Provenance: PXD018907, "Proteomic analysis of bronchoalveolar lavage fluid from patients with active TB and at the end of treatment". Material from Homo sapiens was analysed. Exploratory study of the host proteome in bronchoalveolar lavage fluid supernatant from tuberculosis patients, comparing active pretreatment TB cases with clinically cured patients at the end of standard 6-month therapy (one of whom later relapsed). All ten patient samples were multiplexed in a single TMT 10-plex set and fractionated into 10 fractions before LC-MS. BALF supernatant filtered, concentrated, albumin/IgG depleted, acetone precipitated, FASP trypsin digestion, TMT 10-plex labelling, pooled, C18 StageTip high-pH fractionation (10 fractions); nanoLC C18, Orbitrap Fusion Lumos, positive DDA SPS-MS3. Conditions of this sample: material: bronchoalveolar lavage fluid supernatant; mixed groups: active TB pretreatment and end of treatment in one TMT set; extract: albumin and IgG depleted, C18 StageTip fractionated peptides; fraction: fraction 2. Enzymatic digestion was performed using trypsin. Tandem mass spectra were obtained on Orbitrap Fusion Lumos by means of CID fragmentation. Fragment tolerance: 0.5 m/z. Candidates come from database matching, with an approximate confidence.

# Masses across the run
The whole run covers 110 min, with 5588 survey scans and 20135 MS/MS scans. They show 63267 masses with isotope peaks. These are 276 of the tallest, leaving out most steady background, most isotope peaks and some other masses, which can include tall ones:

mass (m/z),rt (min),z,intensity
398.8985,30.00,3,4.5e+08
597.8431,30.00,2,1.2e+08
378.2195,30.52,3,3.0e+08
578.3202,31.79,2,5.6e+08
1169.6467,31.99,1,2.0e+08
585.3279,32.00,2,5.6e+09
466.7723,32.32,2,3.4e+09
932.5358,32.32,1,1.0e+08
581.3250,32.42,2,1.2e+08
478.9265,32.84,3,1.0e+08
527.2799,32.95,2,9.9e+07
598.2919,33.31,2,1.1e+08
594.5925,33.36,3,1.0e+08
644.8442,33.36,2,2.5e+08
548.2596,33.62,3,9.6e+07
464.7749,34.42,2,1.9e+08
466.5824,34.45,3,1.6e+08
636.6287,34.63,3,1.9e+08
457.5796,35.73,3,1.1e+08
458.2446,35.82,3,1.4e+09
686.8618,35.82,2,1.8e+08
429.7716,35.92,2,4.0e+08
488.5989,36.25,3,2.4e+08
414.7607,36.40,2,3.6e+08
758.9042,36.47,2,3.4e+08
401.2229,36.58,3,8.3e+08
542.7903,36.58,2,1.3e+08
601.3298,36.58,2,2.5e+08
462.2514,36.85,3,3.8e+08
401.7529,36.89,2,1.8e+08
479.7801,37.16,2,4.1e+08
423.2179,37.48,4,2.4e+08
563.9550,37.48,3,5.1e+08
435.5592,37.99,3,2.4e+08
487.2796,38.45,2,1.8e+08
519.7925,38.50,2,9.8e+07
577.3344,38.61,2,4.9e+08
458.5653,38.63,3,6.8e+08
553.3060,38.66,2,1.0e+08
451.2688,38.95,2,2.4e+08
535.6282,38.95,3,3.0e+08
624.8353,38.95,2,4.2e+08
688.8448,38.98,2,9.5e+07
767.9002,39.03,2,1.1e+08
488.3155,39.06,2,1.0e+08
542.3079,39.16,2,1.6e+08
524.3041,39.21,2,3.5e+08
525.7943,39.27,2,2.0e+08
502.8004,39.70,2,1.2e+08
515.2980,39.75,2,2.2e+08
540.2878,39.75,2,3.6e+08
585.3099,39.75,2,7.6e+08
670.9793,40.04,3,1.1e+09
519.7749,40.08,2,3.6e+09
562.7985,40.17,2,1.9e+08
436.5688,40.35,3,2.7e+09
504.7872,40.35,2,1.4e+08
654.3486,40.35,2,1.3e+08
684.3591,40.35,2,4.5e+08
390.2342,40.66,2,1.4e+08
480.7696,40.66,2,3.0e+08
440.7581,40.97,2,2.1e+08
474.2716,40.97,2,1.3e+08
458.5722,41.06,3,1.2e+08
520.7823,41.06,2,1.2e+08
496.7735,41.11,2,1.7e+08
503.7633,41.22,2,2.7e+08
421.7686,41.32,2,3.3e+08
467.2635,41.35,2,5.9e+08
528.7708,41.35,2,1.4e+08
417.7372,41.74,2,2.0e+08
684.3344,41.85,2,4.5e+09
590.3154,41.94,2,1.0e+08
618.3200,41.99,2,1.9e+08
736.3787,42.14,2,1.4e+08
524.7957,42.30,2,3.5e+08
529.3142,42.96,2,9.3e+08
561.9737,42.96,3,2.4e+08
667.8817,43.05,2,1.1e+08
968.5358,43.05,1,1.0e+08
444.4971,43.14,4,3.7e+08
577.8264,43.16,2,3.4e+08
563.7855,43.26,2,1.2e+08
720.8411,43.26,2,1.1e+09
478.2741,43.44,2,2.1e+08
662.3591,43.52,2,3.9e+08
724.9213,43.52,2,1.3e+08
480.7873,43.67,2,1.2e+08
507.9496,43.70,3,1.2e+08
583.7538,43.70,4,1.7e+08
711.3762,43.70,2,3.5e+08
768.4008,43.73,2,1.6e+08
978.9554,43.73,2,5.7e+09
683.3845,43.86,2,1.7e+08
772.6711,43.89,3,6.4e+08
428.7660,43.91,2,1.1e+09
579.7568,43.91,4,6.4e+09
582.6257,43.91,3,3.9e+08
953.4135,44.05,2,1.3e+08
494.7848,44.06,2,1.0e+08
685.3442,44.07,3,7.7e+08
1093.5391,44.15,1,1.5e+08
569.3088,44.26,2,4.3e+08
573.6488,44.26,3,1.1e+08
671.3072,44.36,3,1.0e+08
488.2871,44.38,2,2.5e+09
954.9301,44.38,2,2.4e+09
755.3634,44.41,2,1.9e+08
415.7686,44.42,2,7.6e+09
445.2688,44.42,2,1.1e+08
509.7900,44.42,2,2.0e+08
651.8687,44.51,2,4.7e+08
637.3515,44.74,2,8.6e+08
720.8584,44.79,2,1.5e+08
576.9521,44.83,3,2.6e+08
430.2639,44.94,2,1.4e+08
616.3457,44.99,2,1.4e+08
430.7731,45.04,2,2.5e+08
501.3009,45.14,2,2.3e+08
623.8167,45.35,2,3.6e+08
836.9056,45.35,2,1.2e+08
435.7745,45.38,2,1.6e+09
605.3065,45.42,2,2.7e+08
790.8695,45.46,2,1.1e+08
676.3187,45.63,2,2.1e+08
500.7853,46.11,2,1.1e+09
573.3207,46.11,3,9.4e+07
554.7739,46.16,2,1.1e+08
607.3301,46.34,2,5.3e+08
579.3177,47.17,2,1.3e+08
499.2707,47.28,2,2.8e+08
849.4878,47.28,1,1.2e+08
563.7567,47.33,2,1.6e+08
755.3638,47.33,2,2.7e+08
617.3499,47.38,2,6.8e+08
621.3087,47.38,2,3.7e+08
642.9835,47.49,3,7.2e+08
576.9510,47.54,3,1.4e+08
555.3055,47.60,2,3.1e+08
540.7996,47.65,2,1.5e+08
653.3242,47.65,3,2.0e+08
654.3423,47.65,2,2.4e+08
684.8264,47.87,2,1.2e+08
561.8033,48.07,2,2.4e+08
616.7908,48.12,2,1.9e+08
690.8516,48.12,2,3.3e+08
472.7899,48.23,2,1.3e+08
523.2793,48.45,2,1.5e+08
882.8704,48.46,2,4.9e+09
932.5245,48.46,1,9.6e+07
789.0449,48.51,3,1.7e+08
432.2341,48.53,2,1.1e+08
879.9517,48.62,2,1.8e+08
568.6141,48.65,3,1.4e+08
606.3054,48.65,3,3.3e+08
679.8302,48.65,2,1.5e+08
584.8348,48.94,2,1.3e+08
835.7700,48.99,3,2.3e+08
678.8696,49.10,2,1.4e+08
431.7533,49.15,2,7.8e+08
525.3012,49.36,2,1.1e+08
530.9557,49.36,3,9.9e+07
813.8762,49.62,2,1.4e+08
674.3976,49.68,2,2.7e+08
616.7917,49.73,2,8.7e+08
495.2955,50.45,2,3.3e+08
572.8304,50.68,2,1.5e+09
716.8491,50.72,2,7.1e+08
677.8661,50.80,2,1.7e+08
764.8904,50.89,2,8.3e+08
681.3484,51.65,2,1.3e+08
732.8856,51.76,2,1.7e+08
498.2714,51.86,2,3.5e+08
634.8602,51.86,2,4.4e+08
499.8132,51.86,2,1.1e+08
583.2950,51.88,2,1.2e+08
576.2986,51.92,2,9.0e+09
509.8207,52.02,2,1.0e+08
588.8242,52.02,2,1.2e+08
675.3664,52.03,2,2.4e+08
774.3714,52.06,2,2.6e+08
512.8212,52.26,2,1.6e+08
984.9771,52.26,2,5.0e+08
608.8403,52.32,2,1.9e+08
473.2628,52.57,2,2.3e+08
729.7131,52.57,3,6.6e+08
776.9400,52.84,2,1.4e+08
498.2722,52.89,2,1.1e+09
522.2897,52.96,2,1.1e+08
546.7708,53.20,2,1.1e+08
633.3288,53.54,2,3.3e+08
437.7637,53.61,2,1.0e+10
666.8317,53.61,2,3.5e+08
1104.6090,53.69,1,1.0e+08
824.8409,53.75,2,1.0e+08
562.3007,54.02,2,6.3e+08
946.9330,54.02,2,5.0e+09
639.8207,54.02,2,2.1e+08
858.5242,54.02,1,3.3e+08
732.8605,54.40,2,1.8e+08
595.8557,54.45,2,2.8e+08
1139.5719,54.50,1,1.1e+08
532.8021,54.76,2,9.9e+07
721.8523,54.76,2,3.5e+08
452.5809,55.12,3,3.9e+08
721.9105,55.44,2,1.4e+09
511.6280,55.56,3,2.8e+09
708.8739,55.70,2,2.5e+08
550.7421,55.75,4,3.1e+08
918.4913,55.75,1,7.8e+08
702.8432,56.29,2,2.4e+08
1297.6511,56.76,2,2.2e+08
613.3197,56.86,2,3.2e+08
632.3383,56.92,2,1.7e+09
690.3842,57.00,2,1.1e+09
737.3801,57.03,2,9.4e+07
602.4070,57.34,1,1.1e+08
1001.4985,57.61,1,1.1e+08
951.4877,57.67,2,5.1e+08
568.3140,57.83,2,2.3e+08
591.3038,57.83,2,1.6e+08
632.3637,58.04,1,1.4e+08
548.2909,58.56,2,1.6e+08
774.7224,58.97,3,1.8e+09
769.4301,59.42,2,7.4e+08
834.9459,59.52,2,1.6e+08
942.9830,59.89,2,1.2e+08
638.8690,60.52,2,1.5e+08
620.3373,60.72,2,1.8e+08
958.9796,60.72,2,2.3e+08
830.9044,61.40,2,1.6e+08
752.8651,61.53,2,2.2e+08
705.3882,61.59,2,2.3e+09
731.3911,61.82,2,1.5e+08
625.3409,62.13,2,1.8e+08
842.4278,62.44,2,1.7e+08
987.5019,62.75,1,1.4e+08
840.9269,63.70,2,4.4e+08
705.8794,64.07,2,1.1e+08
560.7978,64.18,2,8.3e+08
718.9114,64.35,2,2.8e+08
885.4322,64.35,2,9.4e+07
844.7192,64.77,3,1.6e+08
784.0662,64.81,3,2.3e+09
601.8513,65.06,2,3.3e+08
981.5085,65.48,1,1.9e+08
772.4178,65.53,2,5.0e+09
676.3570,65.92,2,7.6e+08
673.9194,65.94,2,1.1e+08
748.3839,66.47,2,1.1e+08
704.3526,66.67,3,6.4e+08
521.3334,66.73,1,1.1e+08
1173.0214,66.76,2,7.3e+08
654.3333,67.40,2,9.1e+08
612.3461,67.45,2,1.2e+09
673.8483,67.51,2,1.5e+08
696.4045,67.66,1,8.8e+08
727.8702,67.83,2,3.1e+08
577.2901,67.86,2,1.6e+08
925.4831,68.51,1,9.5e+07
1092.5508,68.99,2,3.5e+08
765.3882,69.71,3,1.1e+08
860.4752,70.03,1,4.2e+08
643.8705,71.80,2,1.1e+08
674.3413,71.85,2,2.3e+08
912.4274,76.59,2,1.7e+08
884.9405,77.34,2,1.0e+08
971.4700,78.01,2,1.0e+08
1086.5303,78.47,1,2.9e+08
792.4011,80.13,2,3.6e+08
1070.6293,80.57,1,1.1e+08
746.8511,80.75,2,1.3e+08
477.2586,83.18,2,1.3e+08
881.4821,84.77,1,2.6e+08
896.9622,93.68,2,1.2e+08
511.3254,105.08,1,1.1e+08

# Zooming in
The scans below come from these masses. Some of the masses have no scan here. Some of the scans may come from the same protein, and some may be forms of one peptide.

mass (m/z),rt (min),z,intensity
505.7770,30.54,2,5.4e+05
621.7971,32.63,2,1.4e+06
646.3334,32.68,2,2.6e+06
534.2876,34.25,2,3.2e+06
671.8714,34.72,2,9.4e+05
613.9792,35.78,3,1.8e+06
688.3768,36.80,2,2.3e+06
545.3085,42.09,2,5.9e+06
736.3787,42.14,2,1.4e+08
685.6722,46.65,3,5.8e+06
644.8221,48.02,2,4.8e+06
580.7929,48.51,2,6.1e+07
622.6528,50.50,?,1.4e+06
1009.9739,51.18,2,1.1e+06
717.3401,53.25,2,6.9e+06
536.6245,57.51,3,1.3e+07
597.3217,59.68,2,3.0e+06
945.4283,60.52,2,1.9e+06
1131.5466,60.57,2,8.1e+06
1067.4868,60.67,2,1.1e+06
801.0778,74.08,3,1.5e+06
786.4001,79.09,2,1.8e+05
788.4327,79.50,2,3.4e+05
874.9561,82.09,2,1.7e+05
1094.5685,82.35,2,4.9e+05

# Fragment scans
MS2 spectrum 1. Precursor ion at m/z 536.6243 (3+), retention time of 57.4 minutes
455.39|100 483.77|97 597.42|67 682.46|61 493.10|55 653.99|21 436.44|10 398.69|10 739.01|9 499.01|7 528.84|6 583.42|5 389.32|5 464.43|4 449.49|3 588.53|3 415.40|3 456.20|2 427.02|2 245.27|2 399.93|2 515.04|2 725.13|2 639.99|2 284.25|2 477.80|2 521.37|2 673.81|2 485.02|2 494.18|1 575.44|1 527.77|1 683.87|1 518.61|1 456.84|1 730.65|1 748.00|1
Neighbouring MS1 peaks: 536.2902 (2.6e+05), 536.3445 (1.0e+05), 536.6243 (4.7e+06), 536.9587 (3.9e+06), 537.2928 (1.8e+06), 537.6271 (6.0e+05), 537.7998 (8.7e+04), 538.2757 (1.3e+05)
Peak labels: y(2) +IL = 245.27; y(4) +LG = 415.40; b(6)++ = 464.43; b(7)++ +E = 528.84; b(8)++ +H = 597.42; b(8)+++ = 398.69; b(9)++ +L = 653.99; b(9)+++ = 436.44; b(10)++ +G = 682.46; b(11)++ +I = 739.01; b(11)+++ = 493.10; b(8)-H2O++ = 588.53; b(10)+++ or b(6)-H2O++ = 455.39
Putative IDs:
1. (tmt)-ERGPEEEHLGIL, confident, 99%

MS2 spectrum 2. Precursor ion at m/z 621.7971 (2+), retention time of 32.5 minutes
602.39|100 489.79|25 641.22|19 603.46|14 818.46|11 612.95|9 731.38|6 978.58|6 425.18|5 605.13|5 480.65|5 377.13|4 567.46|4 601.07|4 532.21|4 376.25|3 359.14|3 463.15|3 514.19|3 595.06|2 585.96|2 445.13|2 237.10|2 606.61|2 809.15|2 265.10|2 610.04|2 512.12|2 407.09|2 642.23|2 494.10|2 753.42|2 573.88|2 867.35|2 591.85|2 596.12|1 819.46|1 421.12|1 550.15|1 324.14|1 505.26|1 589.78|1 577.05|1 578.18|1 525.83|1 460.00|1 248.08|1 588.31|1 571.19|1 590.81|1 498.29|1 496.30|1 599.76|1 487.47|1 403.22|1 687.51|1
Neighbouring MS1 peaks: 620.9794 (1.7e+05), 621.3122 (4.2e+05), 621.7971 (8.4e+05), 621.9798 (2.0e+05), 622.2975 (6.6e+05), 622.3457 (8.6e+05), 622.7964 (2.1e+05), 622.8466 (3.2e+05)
Peak labels: y(1) +K(tmt) = 376.25; y(3) +PE = 602.39; y(4) +E = 731.38; y(5) +S = 818.46; y(6) +C(cam) = 978.58; y(6)++ = 489.79; b(3) +TYC(cam) = 425.18; b(5) +SE = 641.22; a(2) = 237.10; precursor-H2O++ = 612.95; y(3) isotope = 603.46; b(5) isotope = 642.23; y(5) isotope = 819.46
Putative IDs:
1. TYC(cam)SEPEK(tmt), confident, 99%

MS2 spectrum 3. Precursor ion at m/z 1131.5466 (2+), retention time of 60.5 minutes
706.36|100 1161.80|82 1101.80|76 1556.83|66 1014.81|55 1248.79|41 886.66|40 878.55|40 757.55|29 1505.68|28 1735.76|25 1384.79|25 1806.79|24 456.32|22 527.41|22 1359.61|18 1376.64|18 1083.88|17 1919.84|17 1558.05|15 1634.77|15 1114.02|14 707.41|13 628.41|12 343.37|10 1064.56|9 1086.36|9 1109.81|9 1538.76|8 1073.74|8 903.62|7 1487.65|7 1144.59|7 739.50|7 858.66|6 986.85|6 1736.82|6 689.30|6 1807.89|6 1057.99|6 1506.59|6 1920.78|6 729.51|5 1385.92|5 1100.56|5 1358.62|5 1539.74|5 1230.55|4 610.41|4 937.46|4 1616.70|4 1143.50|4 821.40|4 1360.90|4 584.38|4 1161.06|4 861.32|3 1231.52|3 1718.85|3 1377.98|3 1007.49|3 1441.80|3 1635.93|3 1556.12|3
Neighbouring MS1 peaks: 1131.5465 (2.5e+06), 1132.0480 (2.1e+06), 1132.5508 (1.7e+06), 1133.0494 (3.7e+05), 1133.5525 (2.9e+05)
Peak labels: y(6) = 706.36; y(7) +D = 821.40; y(8) +G = 878.55; y(9) +E = 1007.49; y(10) +G = 1064.56; y(11) +P = 1161.80; y(12) +S = 1248.79; y(13) +Q = 1376.64; y(14) +E = 1505.68; y(15) +E = 1634.77; y(16) +T = 1735.76; y(17) +A = 1806.79; y(18) +L = 1919.84; b(1) +(tmt)-L = 343.37; b(2) +L = 456.32; b(3) +A = 527.41; b(4) +T = 628.41; b(5) +E = 757.55; b(6) +E = 886.66; b(7) +Q = 1014.81; b(8) +S = 1101.80; b(11) +PGE = 1384.79; b(12) +G = 1441.80; b(13) +D = 1556.83; y(11)-H2O = 1143.50; y(11)-NH3 = 1144.59; y(12)-H2O = 1230.55; y(13)-H2O = 1358.62; y(13)-NH3 = 1359.61; y(14)-H2O = 1487.65; y(15)-H2O = 1616.70; y(16)-NH3 = 1718.85; b(4)-H2O = 610.41; b(5)-H2O = 739.50; b(13)-H2O = 1538.76; a(5) = 729.51; a(6) = 858.66; a(8) = 1073.74; y(6) isotope = 707.41; b(11) isotope = 1385.92; y(14) isotope = 1506.59; y(15) isotope = 1635.93; y(16) isotope = 1736.82; y(17) isotope = 1807.89; y(18) isotope = 1920.78
Putative IDs:
1. (tmt)-LLATEEQSPGEGDGNC(cam)VTR, confident, 99%

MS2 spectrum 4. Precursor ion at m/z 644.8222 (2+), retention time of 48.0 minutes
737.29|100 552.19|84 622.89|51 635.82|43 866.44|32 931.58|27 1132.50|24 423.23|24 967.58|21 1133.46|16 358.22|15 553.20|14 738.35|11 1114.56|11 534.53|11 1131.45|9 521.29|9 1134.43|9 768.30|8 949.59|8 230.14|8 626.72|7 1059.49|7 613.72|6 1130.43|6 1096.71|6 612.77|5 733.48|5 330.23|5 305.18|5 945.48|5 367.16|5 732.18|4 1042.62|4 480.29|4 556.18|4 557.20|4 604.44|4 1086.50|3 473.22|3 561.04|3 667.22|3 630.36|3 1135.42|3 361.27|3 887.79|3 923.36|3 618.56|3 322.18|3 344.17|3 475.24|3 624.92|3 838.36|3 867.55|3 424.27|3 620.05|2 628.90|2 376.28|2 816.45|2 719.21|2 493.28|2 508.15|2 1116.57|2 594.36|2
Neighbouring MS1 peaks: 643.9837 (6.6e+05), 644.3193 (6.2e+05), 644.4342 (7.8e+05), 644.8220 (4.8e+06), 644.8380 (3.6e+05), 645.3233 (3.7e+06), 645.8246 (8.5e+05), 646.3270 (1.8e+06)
Peak labels: y(2) +FR = 322.18; y(3) +T = 423.23; y(4) +E = 552.19; y(5) +D = 667.22; y(6) +T = 768.30; y(7) +Y = 931.58; b(1) +(tmt)-Q = 358.22; b(2) +Y = 521.29; b(4) +TD = 737.29; b(5) +E = 866.44; b(6) +T = 967.58; b(7) +F = 1114.56; y(2)-NH3 = 305.18; b(3)-H2O = 604.44; b(6)-H2O = 949.59; a(1) = 330.23; a(2) = 493.28; a(3) = 594.36; a(5) = 838.36; a(7) = 1086.50; precursor-H2O++ = 635.82; y(3) isotope = 424.27; y(4) isotope = 553.20; b(4) isotope = 738.35; b(5) isotope = 867.55
Putative IDs:
1. (tmt)-QYTDETFR, confident, 99%

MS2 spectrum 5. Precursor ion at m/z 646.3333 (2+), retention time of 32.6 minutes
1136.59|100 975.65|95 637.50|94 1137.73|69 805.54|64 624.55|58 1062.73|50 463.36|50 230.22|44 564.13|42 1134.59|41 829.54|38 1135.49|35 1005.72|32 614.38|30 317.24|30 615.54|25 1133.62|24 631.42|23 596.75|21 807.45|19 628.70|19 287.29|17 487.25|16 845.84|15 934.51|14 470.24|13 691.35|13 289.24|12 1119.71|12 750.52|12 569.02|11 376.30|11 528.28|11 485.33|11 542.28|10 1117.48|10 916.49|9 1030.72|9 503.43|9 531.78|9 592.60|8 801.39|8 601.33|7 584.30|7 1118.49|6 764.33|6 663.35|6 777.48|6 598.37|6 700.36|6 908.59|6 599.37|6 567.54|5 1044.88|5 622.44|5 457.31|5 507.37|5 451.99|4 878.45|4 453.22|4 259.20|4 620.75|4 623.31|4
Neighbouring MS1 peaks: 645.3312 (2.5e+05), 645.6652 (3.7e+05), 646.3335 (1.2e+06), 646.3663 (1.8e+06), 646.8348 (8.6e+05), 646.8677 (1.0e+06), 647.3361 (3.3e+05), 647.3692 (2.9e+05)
Peak labels: y(4) = 487.25; y(5) +N = 601.33; y(6) +Y = 764.33; y(7) +N = 878.45; y(8) +P = 975.65; b(1) +(tmt)-S = 317.24; b(3) +PN = 528.28; b(4) +Y = 691.35; b(5) +N = 805.54; b(7) +PQ = 1030.72; b(8) +S = 1117.48; y(4)-NH3 = 470.24; y(5)-NH3 = 584.30; a(1) = 289.24; a(4) = 663.35; a(5) = 777.48; precursor-H2O++ = 637.50; b(8) isotope = 1118.49
Putative IDs:
1. (tmt)-SPNYNPQSR, confident, 99%

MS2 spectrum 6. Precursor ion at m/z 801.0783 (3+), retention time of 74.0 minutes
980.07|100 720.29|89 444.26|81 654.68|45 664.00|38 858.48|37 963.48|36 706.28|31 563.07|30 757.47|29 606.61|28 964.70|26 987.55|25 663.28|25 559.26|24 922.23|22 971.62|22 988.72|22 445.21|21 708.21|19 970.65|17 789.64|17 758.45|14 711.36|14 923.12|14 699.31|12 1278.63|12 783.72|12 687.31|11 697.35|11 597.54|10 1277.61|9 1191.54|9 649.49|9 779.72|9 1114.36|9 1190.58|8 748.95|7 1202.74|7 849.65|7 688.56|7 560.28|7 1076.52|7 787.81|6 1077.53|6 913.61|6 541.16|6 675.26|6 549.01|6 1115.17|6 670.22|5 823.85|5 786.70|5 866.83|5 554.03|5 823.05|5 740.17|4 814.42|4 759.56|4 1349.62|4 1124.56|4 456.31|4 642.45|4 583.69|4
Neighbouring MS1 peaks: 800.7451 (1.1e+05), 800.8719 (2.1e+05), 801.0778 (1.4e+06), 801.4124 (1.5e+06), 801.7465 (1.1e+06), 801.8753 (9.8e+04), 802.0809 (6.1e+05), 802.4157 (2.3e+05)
Peak labels: y(4) = 444.26; y(5) +N(deam) = 559.26; y(6) +Q = 687.31; y(8) +YL = 963.48; y(9) +I = 1076.52; y(10) +N = 1190.58; y(11) +S = 1277.61; y(12)++ +H = 708.21; y(14)++ +TE = 823.05; y(17)+++ +SVD = 649.49; b(2) +(tmt)-LI = 456.31; b(4) +SV = 642.45; b(5) +D = 757.47; b(6) +T = 858.48; b(7) +E = 987.55; b(8) +H = 1124.56; b(8)++ = 563.07; b(9)++ +S = 606.61; b(10)++ +N = 663.28; b(11)++ +I = 720.29; b(14)++ +YLQ = 922.23; b(18)++ = 1114.36; y(5)-H2O = 541.16; y(6)-NH3 = 670.22; b(9)-H2O++ = 597.54; b(15)-H2O++ = 970.65; b(11)-NH3++ or b(11)-H2O++ = 711.36; y(4) isotope = 445.21; y(5) isotope = 560.28; b(5) isotope = 758.45
Putative IDs:
1. (tmt)-LISVDTEHSNIYLQN(deam)GPDR, confident, 98%

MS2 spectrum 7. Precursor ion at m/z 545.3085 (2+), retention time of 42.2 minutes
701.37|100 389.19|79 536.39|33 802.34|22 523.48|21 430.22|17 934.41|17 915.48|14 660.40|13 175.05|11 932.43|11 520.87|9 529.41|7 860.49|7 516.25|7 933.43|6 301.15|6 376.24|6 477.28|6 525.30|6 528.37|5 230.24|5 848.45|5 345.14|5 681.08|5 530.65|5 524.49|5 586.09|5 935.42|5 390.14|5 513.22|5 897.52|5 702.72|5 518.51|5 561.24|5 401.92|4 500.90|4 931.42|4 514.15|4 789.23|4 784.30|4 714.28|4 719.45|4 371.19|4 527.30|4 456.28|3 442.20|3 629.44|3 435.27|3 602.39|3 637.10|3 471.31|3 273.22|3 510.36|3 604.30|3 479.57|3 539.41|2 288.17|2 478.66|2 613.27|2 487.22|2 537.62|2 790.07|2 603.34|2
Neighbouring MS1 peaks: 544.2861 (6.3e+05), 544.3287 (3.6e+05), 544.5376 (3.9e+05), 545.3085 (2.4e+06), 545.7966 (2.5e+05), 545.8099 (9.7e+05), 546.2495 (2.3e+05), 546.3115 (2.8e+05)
Peak labels: y(1) +R = 175.05; y(2) +I = 288.17; y(3) +T = 389.19; y(5) +GD = 561.24; y(6) +V = 660.40; b(1) +(tmt)-A = 301.15; b(2) +E = 430.22; b(3) +V = 529.41; b(5) +GD = 701.37; b(6) +T = 802.34; b(7) +I = 915.48; y(3)-H2O = 371.19; y(4)-NH3 = 487.22; b(6)-H2O = 784.30; b(7)-H2O = 897.52; a(1) = 273.22; precursor-H2O++ = 536.39; y(3) isotope = 390.14
Putative IDs:
1. (tmt)-AEVGDTIR, confident, 99%

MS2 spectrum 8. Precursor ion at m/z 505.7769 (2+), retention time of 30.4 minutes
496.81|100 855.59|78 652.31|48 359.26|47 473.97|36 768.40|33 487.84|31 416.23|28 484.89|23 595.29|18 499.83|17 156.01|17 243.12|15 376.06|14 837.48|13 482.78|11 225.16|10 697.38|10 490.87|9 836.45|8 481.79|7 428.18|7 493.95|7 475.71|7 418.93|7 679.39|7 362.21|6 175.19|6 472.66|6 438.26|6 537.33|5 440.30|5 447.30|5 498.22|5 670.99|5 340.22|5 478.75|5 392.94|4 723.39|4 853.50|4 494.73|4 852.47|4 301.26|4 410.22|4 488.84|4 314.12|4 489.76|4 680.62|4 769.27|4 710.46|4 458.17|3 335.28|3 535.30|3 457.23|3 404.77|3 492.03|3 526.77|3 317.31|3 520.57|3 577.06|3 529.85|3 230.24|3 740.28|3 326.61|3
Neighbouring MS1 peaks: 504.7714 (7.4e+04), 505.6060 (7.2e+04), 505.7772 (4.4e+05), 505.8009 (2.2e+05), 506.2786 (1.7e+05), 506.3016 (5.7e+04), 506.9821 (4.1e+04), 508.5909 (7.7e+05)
Peak labels: y(1) +H = 156.01; y(2) +S = 243.12; y(3) +A = 314.12; y(5) +PS = 498.22; y(6) +P = 595.29; b(1) +(tmt)-S = 317.31; b(2) +V = 416.23; b(5) +PPS = 697.38; b(6) +A = 768.40; b(7) +S = 855.59; y(2)-H2O = 225.16; b(5)-H2O = 679.39; b(7)-H2O = 837.48; precursor-H2O++ = 496.81; b(6) isotope = 769.27
Putative IDs:
1. (tmt)-SVPPSASH, confident, 99%

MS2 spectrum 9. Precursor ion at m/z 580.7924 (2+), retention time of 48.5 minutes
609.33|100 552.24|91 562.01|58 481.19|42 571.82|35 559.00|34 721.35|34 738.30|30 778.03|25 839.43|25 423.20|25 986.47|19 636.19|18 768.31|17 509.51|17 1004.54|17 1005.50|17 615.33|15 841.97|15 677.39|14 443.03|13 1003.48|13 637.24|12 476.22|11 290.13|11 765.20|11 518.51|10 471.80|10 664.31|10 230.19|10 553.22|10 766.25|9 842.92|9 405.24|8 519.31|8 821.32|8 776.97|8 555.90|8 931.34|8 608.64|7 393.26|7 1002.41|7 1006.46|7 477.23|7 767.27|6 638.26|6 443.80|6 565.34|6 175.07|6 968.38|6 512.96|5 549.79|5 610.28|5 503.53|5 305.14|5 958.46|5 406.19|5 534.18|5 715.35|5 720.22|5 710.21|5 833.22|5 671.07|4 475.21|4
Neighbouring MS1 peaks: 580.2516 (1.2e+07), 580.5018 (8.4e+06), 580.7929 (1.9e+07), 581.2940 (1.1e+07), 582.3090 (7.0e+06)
Against scan 4, the neutral mass is about 128.06 Da lighter. Shared peaks include that scan's y(3), y(4) and y(6). Shifted by that mass: scan 4's b(2) to 393.26 (b(1) here), b(4) to 609.33 (b(3) here), b(5) to 738.30 (b(4) here), b(6) to 839.43 (b(5) here), b(7) to 986.47 (b(6) here).
Peak labels: y(1) +R = 175.07; y(3) +TF = 423.20; y(4) +E = 552.24; y(6) +TD = 768.31; b(1) +(tmt)-Y = 393.26; b(3) +TD = 609.33; b(4) +E = 738.30; b(5) +T = 839.43; b(6) +F = 986.47; y(2)-NH3 = 305.14; y(3)-H2O = 405.24; y(4)-H2O = 534.18; b(2)-H2O = 476.22; b(4)-H2O = 720.22; b(5)-H2O = 821.32; b(6)-H2O = 968.38; a(6) = 958.46; precursor-H2O++ = 571.82; y(4) isotope = 553.22; b(3) isotope = 610.28
Putative IDs:
1. (tmt)-YTDETFR, confident, 98%

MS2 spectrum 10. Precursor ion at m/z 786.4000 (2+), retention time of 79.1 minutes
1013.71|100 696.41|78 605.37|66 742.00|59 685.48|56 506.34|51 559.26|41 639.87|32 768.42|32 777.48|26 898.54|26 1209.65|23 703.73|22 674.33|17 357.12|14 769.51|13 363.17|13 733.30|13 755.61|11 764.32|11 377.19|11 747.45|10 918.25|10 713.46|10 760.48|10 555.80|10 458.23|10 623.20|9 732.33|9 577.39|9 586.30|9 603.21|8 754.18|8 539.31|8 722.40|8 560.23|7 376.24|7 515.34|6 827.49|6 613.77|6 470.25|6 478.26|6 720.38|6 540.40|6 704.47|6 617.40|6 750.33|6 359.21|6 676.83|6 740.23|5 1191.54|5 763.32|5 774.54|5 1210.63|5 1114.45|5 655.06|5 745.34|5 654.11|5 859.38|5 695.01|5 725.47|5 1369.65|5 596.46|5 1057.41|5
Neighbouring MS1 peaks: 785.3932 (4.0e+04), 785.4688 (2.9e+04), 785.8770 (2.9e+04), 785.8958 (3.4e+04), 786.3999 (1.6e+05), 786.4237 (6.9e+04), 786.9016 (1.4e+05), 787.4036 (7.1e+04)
Peak labels: y(3) +C(cam)LA = 363.17; y(5) +PV = 559.26; y(6) +D = 674.33; y(7) +A = 745.34; y(8) +N = 859.38; y(10) +PT = 1057.41; y(11) +G = 1114.45; b(1) +(tmt)-E = 359.21; b(2) +V = 458.23; b(3) +G = 515.34; b(5) +PT = 713.46; b(6) +N = 827.49; b(7) +A = 898.54; b(8) +D = 1013.71; b(10) +PV = 1209.65; b(11) +C(cam) = 1369.65; b(10)-H2O = 1191.54; precursor-H2O++ = 777.48; y(5) isotope = 560.23; b(10) isotope = 1210.63
Putative IDs:
1. (tmt)-EVGPTNADPVC(cam)LA, confident, 99%

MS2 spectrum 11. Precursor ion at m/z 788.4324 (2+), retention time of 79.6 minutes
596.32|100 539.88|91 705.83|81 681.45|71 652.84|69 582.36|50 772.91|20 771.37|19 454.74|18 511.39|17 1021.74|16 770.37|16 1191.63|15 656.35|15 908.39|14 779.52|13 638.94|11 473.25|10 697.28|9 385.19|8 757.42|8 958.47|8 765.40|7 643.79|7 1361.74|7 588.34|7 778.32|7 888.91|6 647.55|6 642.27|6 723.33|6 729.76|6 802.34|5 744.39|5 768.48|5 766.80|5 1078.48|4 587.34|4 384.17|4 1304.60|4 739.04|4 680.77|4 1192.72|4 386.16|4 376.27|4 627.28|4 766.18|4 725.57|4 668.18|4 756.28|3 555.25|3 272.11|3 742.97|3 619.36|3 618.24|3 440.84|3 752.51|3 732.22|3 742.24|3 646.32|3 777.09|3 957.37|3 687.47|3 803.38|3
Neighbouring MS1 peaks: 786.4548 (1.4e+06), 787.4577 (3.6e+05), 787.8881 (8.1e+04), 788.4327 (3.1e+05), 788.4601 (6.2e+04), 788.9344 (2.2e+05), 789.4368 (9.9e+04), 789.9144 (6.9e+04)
Peak labels: y(3) +GPV = 272.11; y(4) +L = 385.19; b(2) +(tmt)-GP = 384.17; b(4) +EE = 642.27; b(5) +E = 771.37; b(6) +H = 908.39; b(6)++ = 454.74; b(7)++ +L = 511.39; b(8) +G = 1078.48; b(8)++ = 539.88; b(9) +I = 1191.63; b(9)++ = 596.32; b(10) +L = 1304.60; b(10)++ = 652.84; b(11) +G = 1361.74; b(11)++ = 681.45; precursor-H2O++ = 779.52
Putative IDs:
1. (tmt)-GPEEEHLGILGPV, confident, 99%

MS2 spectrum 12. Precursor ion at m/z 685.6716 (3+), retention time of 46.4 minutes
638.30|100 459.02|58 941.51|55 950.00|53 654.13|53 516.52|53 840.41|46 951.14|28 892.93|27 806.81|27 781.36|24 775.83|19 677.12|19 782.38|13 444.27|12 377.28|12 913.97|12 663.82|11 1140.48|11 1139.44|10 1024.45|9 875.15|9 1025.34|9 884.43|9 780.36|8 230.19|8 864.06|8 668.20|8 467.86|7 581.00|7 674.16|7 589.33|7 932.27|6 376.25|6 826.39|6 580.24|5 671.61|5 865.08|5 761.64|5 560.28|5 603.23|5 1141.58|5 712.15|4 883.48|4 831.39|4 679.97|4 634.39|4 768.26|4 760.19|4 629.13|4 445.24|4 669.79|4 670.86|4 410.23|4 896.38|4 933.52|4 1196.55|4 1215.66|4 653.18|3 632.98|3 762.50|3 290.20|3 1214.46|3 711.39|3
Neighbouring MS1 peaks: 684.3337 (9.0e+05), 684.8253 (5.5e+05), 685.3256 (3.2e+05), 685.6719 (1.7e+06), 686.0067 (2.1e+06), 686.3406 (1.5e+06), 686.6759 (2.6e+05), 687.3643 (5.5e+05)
Peak labels: y(3) +SNR = 376.25; y(6) +FQE = 780.36; y(8) +ED = 1024.45; y(9) +N(deam) = 1139.44; y(11)++ +K(tmt)D = 806.81; y(12)++ +D = 864.06; b(2) +(tmt)-VD = 444.27; b(4)++ +K(tmt)D = 459.02; b(5)++ +N(deam) = 516.52; b(6)++ +E = 581.00; b(7)++ +D = 638.30; b(8)++ +F = 712.15; b(9)++ +Q = 775.83; b(10)++ +E = 840.41; b(11)++ +S = 884.43; b(11)-H2O++ = 875.15; b(2) isotope = 445.24
Putative IDs:
1. (tmt)-VDK(tmt)DN(deam)EDFQESNR, tentative, 40%
2. (tmt)-VDK(tmt)DNEDFQESN(deam)R, tentative, 40%
3. (tmt)-VDK(tmt)DNEDFQ(deam)ESNR, doubtful, 15%

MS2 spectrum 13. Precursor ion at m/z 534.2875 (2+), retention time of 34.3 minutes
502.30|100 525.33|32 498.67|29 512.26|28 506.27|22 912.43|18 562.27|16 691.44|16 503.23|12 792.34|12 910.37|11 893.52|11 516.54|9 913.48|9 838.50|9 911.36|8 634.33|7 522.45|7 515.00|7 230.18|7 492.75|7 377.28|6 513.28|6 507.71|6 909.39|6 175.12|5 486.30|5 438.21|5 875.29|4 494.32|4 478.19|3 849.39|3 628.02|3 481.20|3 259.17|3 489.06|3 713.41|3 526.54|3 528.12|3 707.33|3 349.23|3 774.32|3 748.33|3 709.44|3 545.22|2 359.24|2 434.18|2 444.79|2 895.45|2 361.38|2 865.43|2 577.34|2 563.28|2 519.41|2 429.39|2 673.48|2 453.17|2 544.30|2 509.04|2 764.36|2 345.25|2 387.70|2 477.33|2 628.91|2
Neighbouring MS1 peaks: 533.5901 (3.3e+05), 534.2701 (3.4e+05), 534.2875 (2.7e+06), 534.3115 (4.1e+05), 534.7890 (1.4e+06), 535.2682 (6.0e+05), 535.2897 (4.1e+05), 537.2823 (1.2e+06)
Peak labels: y(1) +R = 175.12; y(4) +GTT = 434.18; y(5) +Q = 562.27; b(2) +(tmt)-FE = 506.27; b(3) +Q = 634.33; b(5) +GT = 792.34; b(6) +T = 893.52; y(2)-NH3 = 259.17; y(3)-H2O = 359.24; y(5)-H2O = 544.30; a(1) = 349.23; b(4) or y(6) = 691.44; precursor-H2O++ = 525.33; y(5) isotope = 563.28
Putative IDs:
1. (tmt)-FEQGTTR, confident, 99%

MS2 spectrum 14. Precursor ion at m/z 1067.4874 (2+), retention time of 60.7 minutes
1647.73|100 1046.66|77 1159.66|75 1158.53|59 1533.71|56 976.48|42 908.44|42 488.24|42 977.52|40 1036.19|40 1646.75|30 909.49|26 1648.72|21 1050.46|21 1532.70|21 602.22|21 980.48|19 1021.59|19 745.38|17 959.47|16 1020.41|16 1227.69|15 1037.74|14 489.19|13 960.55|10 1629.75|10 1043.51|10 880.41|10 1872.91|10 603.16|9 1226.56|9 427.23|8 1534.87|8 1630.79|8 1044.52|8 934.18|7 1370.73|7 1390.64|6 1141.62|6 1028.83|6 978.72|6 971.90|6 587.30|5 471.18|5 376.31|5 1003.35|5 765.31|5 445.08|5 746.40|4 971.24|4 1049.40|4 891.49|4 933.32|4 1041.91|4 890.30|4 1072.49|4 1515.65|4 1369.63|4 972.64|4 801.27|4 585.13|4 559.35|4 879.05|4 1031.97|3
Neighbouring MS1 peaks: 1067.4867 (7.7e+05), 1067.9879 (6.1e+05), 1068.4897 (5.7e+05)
Peak labels: y(4) = 488.24; y(5) +N = 602.22; y(6) +Y = 765.31; y(8) +PN = 976.48; y(10) +YS = 1226.56; b(3) +(tmt)-NNE = 587.30; b(5) +GT = 745.38; b(6) +Y = 908.44; b(8) +YS = 1158.53; b(10) +PN = 1369.63; b(11) +Y = 1532.70; b(12) +N = 1646.75; b(14) +PQ(deam) = 1872.91; y(4)-NH3 = 471.18; y(8)-NH3 = 959.47; b(6)-H2O = 890.30; b(6)-NH3 = 891.49; b(8)-NH3 = 1141.62; b(11)-NH3 = 1515.65; b(12)-NH3 = 1629.75; a(3) = 559.35; a(6) = 880.41; a(7) = 1043.51; a(9) = 1227.69; y(4) isotope = 489.19; y(5) isotope = 603.16; b(5) isotope = 746.40; b(6) isotope = 909.49; y(8)-NH3 isotope = 960.55; b(12)-NH3 isotope = 1630.79
Putative IDs:
1. (tmt)-NNEGTYYSPNYNPQ(deam)SR, leaning, 75%
2. (tmt)-NNEGTYYSPNYN(deam)PQSR, doubtful, 10%

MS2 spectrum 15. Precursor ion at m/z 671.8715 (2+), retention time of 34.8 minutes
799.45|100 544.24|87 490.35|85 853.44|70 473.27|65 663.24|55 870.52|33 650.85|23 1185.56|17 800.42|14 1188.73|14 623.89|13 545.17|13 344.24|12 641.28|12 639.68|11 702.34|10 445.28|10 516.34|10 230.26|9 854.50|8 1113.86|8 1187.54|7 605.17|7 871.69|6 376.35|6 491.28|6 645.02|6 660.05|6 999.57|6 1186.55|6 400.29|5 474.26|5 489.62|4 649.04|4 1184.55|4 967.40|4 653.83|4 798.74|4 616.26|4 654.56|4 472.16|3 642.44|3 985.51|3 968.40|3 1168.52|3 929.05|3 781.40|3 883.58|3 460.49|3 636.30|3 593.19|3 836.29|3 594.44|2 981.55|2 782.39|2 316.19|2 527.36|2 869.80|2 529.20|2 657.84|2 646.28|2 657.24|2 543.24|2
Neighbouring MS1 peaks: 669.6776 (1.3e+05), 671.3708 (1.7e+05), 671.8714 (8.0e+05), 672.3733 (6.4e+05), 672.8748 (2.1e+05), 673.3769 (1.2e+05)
Peak labels: y(1) +K(tmt) = 376.35; y(2) +N = 490.35; y(4) +PD = 702.34; y(5) +P = 799.45; y(5)++ = 400.29; y(6) +A = 870.52; y(7) +E = 999.57; b(1) +(tmt)-N = 344.24; b(2) +E = 473.27; b(3) +A = 544.24; b(4) +P = 641.28; b(6) +PD = 853.44; b(7) +N = 967.40; y(5)-H2O = 781.40; y(7)-H2O = 981.55; b(3)-NH3 = 527.36; a(1) = 316.19; a(2) = 445.28; a(3) = 516.34; precursor-H2O++ = 663.24; b(2) isotope = 474.26; y(2) isotope = 491.28; b(3) isotope = 545.17; b(4) isotope = 642.44; y(5) isotope = 800.42; b(6) isotope = 854.50; y(6) isotope = 871.69; b(7) isotope = 968.40
Putative IDs:
1. (tmt)-NEAPPDNK(tmt), confident, 99%

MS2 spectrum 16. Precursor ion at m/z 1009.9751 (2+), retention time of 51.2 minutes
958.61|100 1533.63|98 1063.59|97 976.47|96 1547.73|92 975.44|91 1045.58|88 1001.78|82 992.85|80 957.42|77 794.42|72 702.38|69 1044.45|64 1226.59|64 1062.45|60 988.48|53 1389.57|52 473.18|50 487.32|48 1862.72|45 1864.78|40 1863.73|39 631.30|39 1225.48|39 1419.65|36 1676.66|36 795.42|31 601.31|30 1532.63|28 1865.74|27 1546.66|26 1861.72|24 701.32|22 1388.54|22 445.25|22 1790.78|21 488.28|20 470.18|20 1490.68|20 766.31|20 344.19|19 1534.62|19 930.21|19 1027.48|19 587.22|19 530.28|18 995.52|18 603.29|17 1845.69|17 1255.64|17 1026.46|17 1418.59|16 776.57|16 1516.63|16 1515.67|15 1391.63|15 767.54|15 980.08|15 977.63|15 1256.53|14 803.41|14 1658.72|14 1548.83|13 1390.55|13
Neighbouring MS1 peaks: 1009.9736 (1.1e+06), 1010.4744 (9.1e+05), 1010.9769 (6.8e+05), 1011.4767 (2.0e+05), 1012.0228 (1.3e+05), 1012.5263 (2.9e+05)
Compared with scan 5, this peptide measures about 727.28 Da heavier. Shared peaks include scan 5's y(4), y(5) and y(8). Moved by the same mass: that scan's b(1) to 1044.45 (b(7) here), b(3) to 1255.64 (b(9) here), b(4) to 1418.59 (b(10) here), b(5) to 1532.63 (b(11) here).
Peak labels: y(4) = 487.32; y(5) +N = 601.31; y(8) +PNY = 975.44; y(9) +S = 1062.45; y(10) +Y = 1225.48; y(11) +Y = 1388.54; y(13) +GT = 1546.66; b(1) +(tmt)-N = 344.19; b(2) +E = 473.18; b(3) +G = 530.28; b(4) +T = 631.30; b(5) +Y = 794.42; b(6) +Y = 957.42; b(7) +S = 1044.45; b(9) +PN = 1255.64; b(10) +Y = 1418.59; b(11) +N = 1532.63; y(4)-NH3 = 470.18; y(14)-NH3 = 1658.72; b(7)-H2O = 1026.46; b(7)-NH3 = 1027.48; b(11)-NH3 = 1515.67; a(2) = 445.25; a(4) = 603.29; a(5) = 766.31; precursor-NH3++ = 1001.78; y(4) isotope = 488.28; b(5) isotope = 795.42; b(9) isotope = 1256.53; b(11)-NH3 isotope = 1516.63
Putative IDs:
1. (tmt)-NEGTYYSPNYNPQSR, confident, 99%

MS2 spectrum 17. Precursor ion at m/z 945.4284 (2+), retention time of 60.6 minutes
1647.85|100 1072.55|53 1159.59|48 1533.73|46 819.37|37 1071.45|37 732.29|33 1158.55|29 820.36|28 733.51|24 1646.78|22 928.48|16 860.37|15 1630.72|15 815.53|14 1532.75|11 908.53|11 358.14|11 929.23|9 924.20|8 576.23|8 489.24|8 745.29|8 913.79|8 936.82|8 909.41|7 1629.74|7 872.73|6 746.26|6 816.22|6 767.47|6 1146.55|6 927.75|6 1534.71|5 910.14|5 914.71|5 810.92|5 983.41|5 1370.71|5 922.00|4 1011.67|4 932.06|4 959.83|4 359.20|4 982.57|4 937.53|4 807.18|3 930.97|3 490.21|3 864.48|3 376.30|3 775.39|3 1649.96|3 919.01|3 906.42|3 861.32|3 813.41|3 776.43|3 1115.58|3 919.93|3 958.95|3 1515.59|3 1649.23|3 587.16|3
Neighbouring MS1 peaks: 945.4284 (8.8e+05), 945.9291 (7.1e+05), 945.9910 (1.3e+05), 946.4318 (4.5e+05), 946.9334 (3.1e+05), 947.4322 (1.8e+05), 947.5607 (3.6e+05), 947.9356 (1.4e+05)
Peak labels: y(3) +NPQ = 358.14; y(6) +PNY = 732.29; y(7) +S = 819.37; y(8) +Y = 982.57; b(5) = 745.29; b(6) +Y = 908.53; b(7) +Y = 1071.45; b(8) +S = 1158.55; b(11) +PNY = 1532.75; b(12) +N = 1646.78; b(11)-NH3 = 1515.59; b(12)-NH3 = 1629.74; y(3) isotope = 359.20; b(6) isotope = 909.41
Putative IDs:
1. (tmt)-NNEGTYYSPNYNPQ, confident, 99%

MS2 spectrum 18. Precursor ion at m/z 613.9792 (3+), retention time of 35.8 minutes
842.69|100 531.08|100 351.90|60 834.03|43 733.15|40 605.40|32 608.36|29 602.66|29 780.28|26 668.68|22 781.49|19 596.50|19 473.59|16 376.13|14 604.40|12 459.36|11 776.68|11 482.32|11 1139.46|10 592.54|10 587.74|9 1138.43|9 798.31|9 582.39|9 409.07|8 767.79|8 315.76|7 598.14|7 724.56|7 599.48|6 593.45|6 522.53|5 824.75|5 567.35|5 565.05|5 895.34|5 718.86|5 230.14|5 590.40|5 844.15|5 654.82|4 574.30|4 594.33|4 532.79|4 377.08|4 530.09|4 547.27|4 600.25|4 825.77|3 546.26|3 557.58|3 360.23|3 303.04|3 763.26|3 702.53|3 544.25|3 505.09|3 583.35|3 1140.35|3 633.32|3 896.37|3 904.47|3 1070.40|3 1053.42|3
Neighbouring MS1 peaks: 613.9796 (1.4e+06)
Peak labels: y(3) +SNR = 376.13; y(4) +E = 505.09; y(5) +Q = 633.32; y(6) +F = 780.28; y(7) +D = 895.34; y(9) +NE = 1138.43; b(2) +(tmt)-K(tmt)D = 702.53; b(2)++ = 351.90; b(4)++ +NE = 473.59; b(5)++ +D = 531.08; b(6)++ +F = 604.40; b(7)++ +Q = 668.68; b(8)++ +E = 733.15; b(9)++ +S = 776.68; b(3)-H2O = 798.31; precursor-H2O+++ = 608.36; y(3) isotope = 377.08; y(7) isotope = 896.37
Putative IDs:
1. (tmt)-K(tmt)DNEDFQESNR, confident, 99%

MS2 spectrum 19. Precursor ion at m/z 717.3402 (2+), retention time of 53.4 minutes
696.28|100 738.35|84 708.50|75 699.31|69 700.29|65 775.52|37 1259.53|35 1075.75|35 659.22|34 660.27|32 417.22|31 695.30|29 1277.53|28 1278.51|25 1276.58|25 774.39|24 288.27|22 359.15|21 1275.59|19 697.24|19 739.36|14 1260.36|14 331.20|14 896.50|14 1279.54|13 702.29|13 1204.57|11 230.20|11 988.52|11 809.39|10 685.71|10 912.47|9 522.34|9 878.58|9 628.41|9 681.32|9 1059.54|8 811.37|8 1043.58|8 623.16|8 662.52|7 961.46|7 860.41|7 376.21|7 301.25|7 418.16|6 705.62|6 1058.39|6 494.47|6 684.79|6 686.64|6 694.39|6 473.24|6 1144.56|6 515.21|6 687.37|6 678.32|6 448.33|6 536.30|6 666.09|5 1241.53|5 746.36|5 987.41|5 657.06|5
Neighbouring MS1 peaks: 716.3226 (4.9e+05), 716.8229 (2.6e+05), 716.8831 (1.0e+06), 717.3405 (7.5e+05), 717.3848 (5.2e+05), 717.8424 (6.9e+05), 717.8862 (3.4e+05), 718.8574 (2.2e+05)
Peak labels: y(6) = 696.28; y(7) +D = 811.37; y(8) +T = 912.47; b(1) +(tmt)-E = 359.15; b(2) +Y = 522.34; b(4) +TD = 738.35; b(5) +A = 809.39; b(6) +S = 896.50; b(7) +F = 1043.58; b(8) +T = 1144.56; b(9) +N(deam) = 1259.53; y(6)-H2O = 678.32; y(9)-NH3 = 1058.39; b(9)-H2O = 1241.53; a(1) = 331.20; precursor-H2O++ = 708.50; y(6) isotope = 697.24; b(4) isotope = 739.36; b(9) isotope = 1260.36
Putative IDs:
1. (tmt)-EYTDASFTN(deam)R, confident, 99%

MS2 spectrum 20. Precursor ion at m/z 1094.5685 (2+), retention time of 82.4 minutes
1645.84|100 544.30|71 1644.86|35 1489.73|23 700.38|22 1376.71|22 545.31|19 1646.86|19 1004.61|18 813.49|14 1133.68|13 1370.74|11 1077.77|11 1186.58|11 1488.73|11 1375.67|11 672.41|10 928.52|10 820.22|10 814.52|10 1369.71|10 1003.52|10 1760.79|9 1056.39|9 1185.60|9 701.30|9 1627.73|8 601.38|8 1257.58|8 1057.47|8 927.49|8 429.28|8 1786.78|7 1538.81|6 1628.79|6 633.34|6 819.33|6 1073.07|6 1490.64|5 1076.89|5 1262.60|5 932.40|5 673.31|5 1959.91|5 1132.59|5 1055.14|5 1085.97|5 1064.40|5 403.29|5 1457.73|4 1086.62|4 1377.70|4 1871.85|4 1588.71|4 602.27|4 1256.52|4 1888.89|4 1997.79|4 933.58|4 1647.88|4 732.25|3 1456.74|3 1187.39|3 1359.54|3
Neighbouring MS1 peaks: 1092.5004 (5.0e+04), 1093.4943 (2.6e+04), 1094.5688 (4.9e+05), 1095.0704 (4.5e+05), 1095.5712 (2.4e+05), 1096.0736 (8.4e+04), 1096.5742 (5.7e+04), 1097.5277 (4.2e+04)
Peak labels: y(3) +LDR = 403.29; y(5) +TE = 633.34; y(6) +V = 732.25; y(7) +S = 819.33; y(8) +L = 932.40; y(9) +A = 1003.52; y(10) +E = 1132.59; y(12) +NE = 1375.67; y(13) +I = 1488.73; y(15) +GV = 1644.86; b(2) +(tmt)-AQ = 429.28; b(3) +D = 544.30; b(4) +G = 601.38; b(5) +V = 700.38; b(6) +I = 813.49; b(7) +N = 927.49; b(8) +E = 1056.39; b(9) +E = 1185.60; b(10) +A = 1256.52; b(11) +L = 1369.71; b(12) +S = 1456.74; y(15)-NH3 = 1627.73; b(13)-NH3 = 1538.81; a(5) = 672.41; b(3) isotope = 545.31; b(4) isotope = 602.27; b(5) isotope = 701.30; y(8) isotope = 933.58; y(15)-NH3 isotope = 1628.79
Putative IDs:
1. (tmt)-AQDGVINEEALSVTELDR, confident, 99%

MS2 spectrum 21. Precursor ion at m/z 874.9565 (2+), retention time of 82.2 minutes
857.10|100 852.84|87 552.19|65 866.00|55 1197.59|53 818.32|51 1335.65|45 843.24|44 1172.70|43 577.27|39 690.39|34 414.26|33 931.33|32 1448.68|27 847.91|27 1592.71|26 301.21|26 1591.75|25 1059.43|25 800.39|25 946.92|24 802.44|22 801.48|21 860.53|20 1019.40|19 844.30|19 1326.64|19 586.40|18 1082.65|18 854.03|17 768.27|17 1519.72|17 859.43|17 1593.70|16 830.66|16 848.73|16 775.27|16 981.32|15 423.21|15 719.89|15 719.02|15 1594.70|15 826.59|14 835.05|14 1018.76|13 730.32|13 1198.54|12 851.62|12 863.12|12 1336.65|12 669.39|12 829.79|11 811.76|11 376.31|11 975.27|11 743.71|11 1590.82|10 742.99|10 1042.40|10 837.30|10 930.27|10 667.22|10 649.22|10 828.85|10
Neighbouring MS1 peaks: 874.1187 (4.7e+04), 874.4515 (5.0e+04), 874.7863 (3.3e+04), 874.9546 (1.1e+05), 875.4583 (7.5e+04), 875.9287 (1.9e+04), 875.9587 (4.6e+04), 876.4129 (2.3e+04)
Against scan 4, the neutral mass is about 460.27 Da heavier. Recurring here: that scan's y(3), y(4), y(5), y(6) and y(7). Moved by the same mass: scan 4's b(1) to 818.32 (b(5) here), b(4) to 1197.59 (b(8) here), b(5) to 1326.64 (b(9) here).
Peak labels: y(3) +TFR = 423.21; y(4) +E = 552.19; y(5) +D = 667.22; y(6) +T = 768.27; y(7) +Y = 931.33; y(8) +Q = 1059.43; y(9) +L = 1172.70; y(10) +Y = 1335.65; y(11) +L = 1448.68; b(1) +(tmt)-A = 301.21; b(2) +L = 414.26; b(3) +Y = 577.27; b(4) +L = 690.39; b(5) +Q = 818.32; b(7) +YT = 1082.65; b(8) +D = 1197.59; b(9) +E = 1326.64; y(5)-H2O = 649.22; y(8)-NH3 = 1042.40; b(5)-H2O = 800.39; precursor-H2O++ = 866.00; b(8) isotope = 1198.54; y(10) isotope = 1336.65
Putative IDs:
1. (tmt)-ALYLQYTDETFR, confident, 99%

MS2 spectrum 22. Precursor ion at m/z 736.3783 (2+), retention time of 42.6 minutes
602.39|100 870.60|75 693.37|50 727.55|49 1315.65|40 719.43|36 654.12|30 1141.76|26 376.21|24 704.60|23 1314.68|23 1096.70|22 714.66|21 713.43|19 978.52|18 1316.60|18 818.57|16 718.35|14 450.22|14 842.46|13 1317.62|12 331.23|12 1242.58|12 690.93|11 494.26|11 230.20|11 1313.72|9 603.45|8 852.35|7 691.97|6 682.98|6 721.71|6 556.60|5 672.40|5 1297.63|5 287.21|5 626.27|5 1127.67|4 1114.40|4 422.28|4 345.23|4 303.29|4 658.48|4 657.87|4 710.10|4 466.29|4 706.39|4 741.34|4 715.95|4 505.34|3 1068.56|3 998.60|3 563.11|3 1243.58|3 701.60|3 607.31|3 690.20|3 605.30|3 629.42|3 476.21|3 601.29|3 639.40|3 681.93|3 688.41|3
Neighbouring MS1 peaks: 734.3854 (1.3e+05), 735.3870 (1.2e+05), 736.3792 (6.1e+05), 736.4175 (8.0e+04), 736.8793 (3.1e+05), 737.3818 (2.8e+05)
Against scan 2, this peptide measures about 229.16 Da heavier. Shared peaks include that scan's y(1), y(3), y(5) and y(6). Shifted by that mass: that scan's b(3) to 654.12, b(5) to 870.60.
Peak labels: y(1) +K(tmt) = 376.21; y(2) +E = 505.34; y(3) +P = 602.39; y(5) +SE = 818.57; y(6) +C(cam) = 978.52; y(7) +Y = 1141.76; b(1) +(tmt)-T = 331.23; b(2) +Y = 494.26; b(3) +C(cam) = 654.12; b(4) +S = 741.34; b(5) +E = 870.60; b(7) +PE = 1096.70; b(2)-H2O = 476.21; b(5)-H2O = 852.35; a(1) = 303.29; a(2) = 466.29; a(3) = 626.27; a(5) = 842.46; a(7) = 1068.56; y(4)-H2O or a(4) = 713.43; precursor-H2O++ = 727.55; y(3) isotope = 603.45
Putative IDs:
1. (tmt)-TYC(cam)SEPEK(tmt), confident, 99%

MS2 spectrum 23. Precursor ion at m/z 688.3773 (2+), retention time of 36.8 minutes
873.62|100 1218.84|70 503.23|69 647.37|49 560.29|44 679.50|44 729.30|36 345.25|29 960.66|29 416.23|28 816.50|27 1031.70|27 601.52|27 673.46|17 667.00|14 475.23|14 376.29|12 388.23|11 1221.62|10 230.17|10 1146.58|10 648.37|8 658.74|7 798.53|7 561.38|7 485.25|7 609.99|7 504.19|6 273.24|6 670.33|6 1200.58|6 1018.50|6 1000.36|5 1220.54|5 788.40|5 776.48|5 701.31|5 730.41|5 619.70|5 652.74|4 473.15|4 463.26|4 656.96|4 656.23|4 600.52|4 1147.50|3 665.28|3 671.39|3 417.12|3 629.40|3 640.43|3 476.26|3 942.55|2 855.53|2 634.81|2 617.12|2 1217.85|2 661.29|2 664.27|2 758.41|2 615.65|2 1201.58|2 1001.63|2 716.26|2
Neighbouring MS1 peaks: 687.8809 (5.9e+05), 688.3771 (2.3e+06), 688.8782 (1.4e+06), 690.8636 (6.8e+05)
Peak labels: y(1) +K(tmt) = 376.29; y(2) +S = 463.26; y(3) +P = 560.29; y(4) +S = 647.37; y(5) +E = 776.48; y(6) +P = 873.62; y(7) +S = 960.66; y(8) +A = 1031.70; b(1) +(tmt)-D = 345.25; b(2) +A = 416.23; b(3) +S = 503.23; b(4) +P = 600.52; b(5) +E = 729.30; b(6) +S = 816.50; b(8) +PS = 1000.36; y(4)-H2O = 629.40; y(5)-H2O = 758.41; y(6)-H2O = 855.53; y(7)-H2O = 942.55; b(3)-H2O = 485.25; b(6)-H2O = 798.53; a(2) = 388.23; a(3) = 475.23; a(6) = 788.40; precursor-H2O++ = 679.50; b(2) isotope = 417.12; b(3) isotope = 504.19; y(3) isotope = 561.38; y(4) isotope = 648.37; b(5) isotope = 730.41
Putative IDs:
1. (tmt)-DASPESPSK(tmt), confident, 99%

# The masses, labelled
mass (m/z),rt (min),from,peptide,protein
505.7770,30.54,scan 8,(tmt)-SVPPSASH,CP
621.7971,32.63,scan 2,TYC(cam)SEPEK(tmt),CP
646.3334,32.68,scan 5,(tmt)-SPNYNPQSR,CP
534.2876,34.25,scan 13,(tmt)-FEQGTTR,CP
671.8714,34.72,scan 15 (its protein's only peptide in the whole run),(tmt)-NEAPPDNK(tmt),SLC44A4 (rests on one peptide)
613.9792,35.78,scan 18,(tmt)-K(tmt)DNEDFQESNR,CP
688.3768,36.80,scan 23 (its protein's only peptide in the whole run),(tmt)-DASPESPSK(tmt),GNAS (rests on one peptide)
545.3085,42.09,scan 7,(tmt)-AEVGDTIR,CP
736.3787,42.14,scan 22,(tmt)-TYC(cam)SEPEK(tmt),CP
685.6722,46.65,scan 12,(tmt)-VDK(tmt)DN(deam)EDFQESNR (site uncertain),CP
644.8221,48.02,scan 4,(tmt)-QYTDETFR,CP
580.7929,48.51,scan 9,(tmt)-YTDETFR,CP
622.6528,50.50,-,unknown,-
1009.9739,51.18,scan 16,(tmt)-NEGTYYSPNYNPQSR,CP
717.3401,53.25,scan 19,(tmt)-EYTDASFTN(deam)R,CP
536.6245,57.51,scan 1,(tmt)-ERGPEEEHLGIL,CP
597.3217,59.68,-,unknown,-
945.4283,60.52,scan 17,(tmt)-NNEGTYYSPNYNPQ,CP
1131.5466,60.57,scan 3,(tmt)-LLATEEQSPGEGDGNC(cam)VTR,CP
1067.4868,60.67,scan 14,(tmt)-NNEGTYYSPNYNPQ(deam)SR (site uncertain),CP
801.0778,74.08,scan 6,(tmt)-LISVDTEHSNIYLQN(deam)GPDR,CP
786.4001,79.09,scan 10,(tmt)-EVGPTNADPVC(cam)LA,CP
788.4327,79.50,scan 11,(tmt)-GPEEEHLGILGPV,CP
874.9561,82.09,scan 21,(tmt)-ALYLQYTDETFR,CP
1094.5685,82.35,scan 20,(tmt)-AQDGVINEEALSVTELDR,PDCD6IP

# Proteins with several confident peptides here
- Scans 1, 2, 3, 4, 5, 6, 7, 8, 9, 10, 11, 12, 13, 14, 16, 17, 18, 19, 21 and 22: 19 peptides of Ceruloplasmin (CP, P00450). These scans cover residues 44-62, 70-81, 159-177, 238-258, 409-415, 427-436, 438-452, 455-462, 485-508 and 524-536 of its 1065 residues.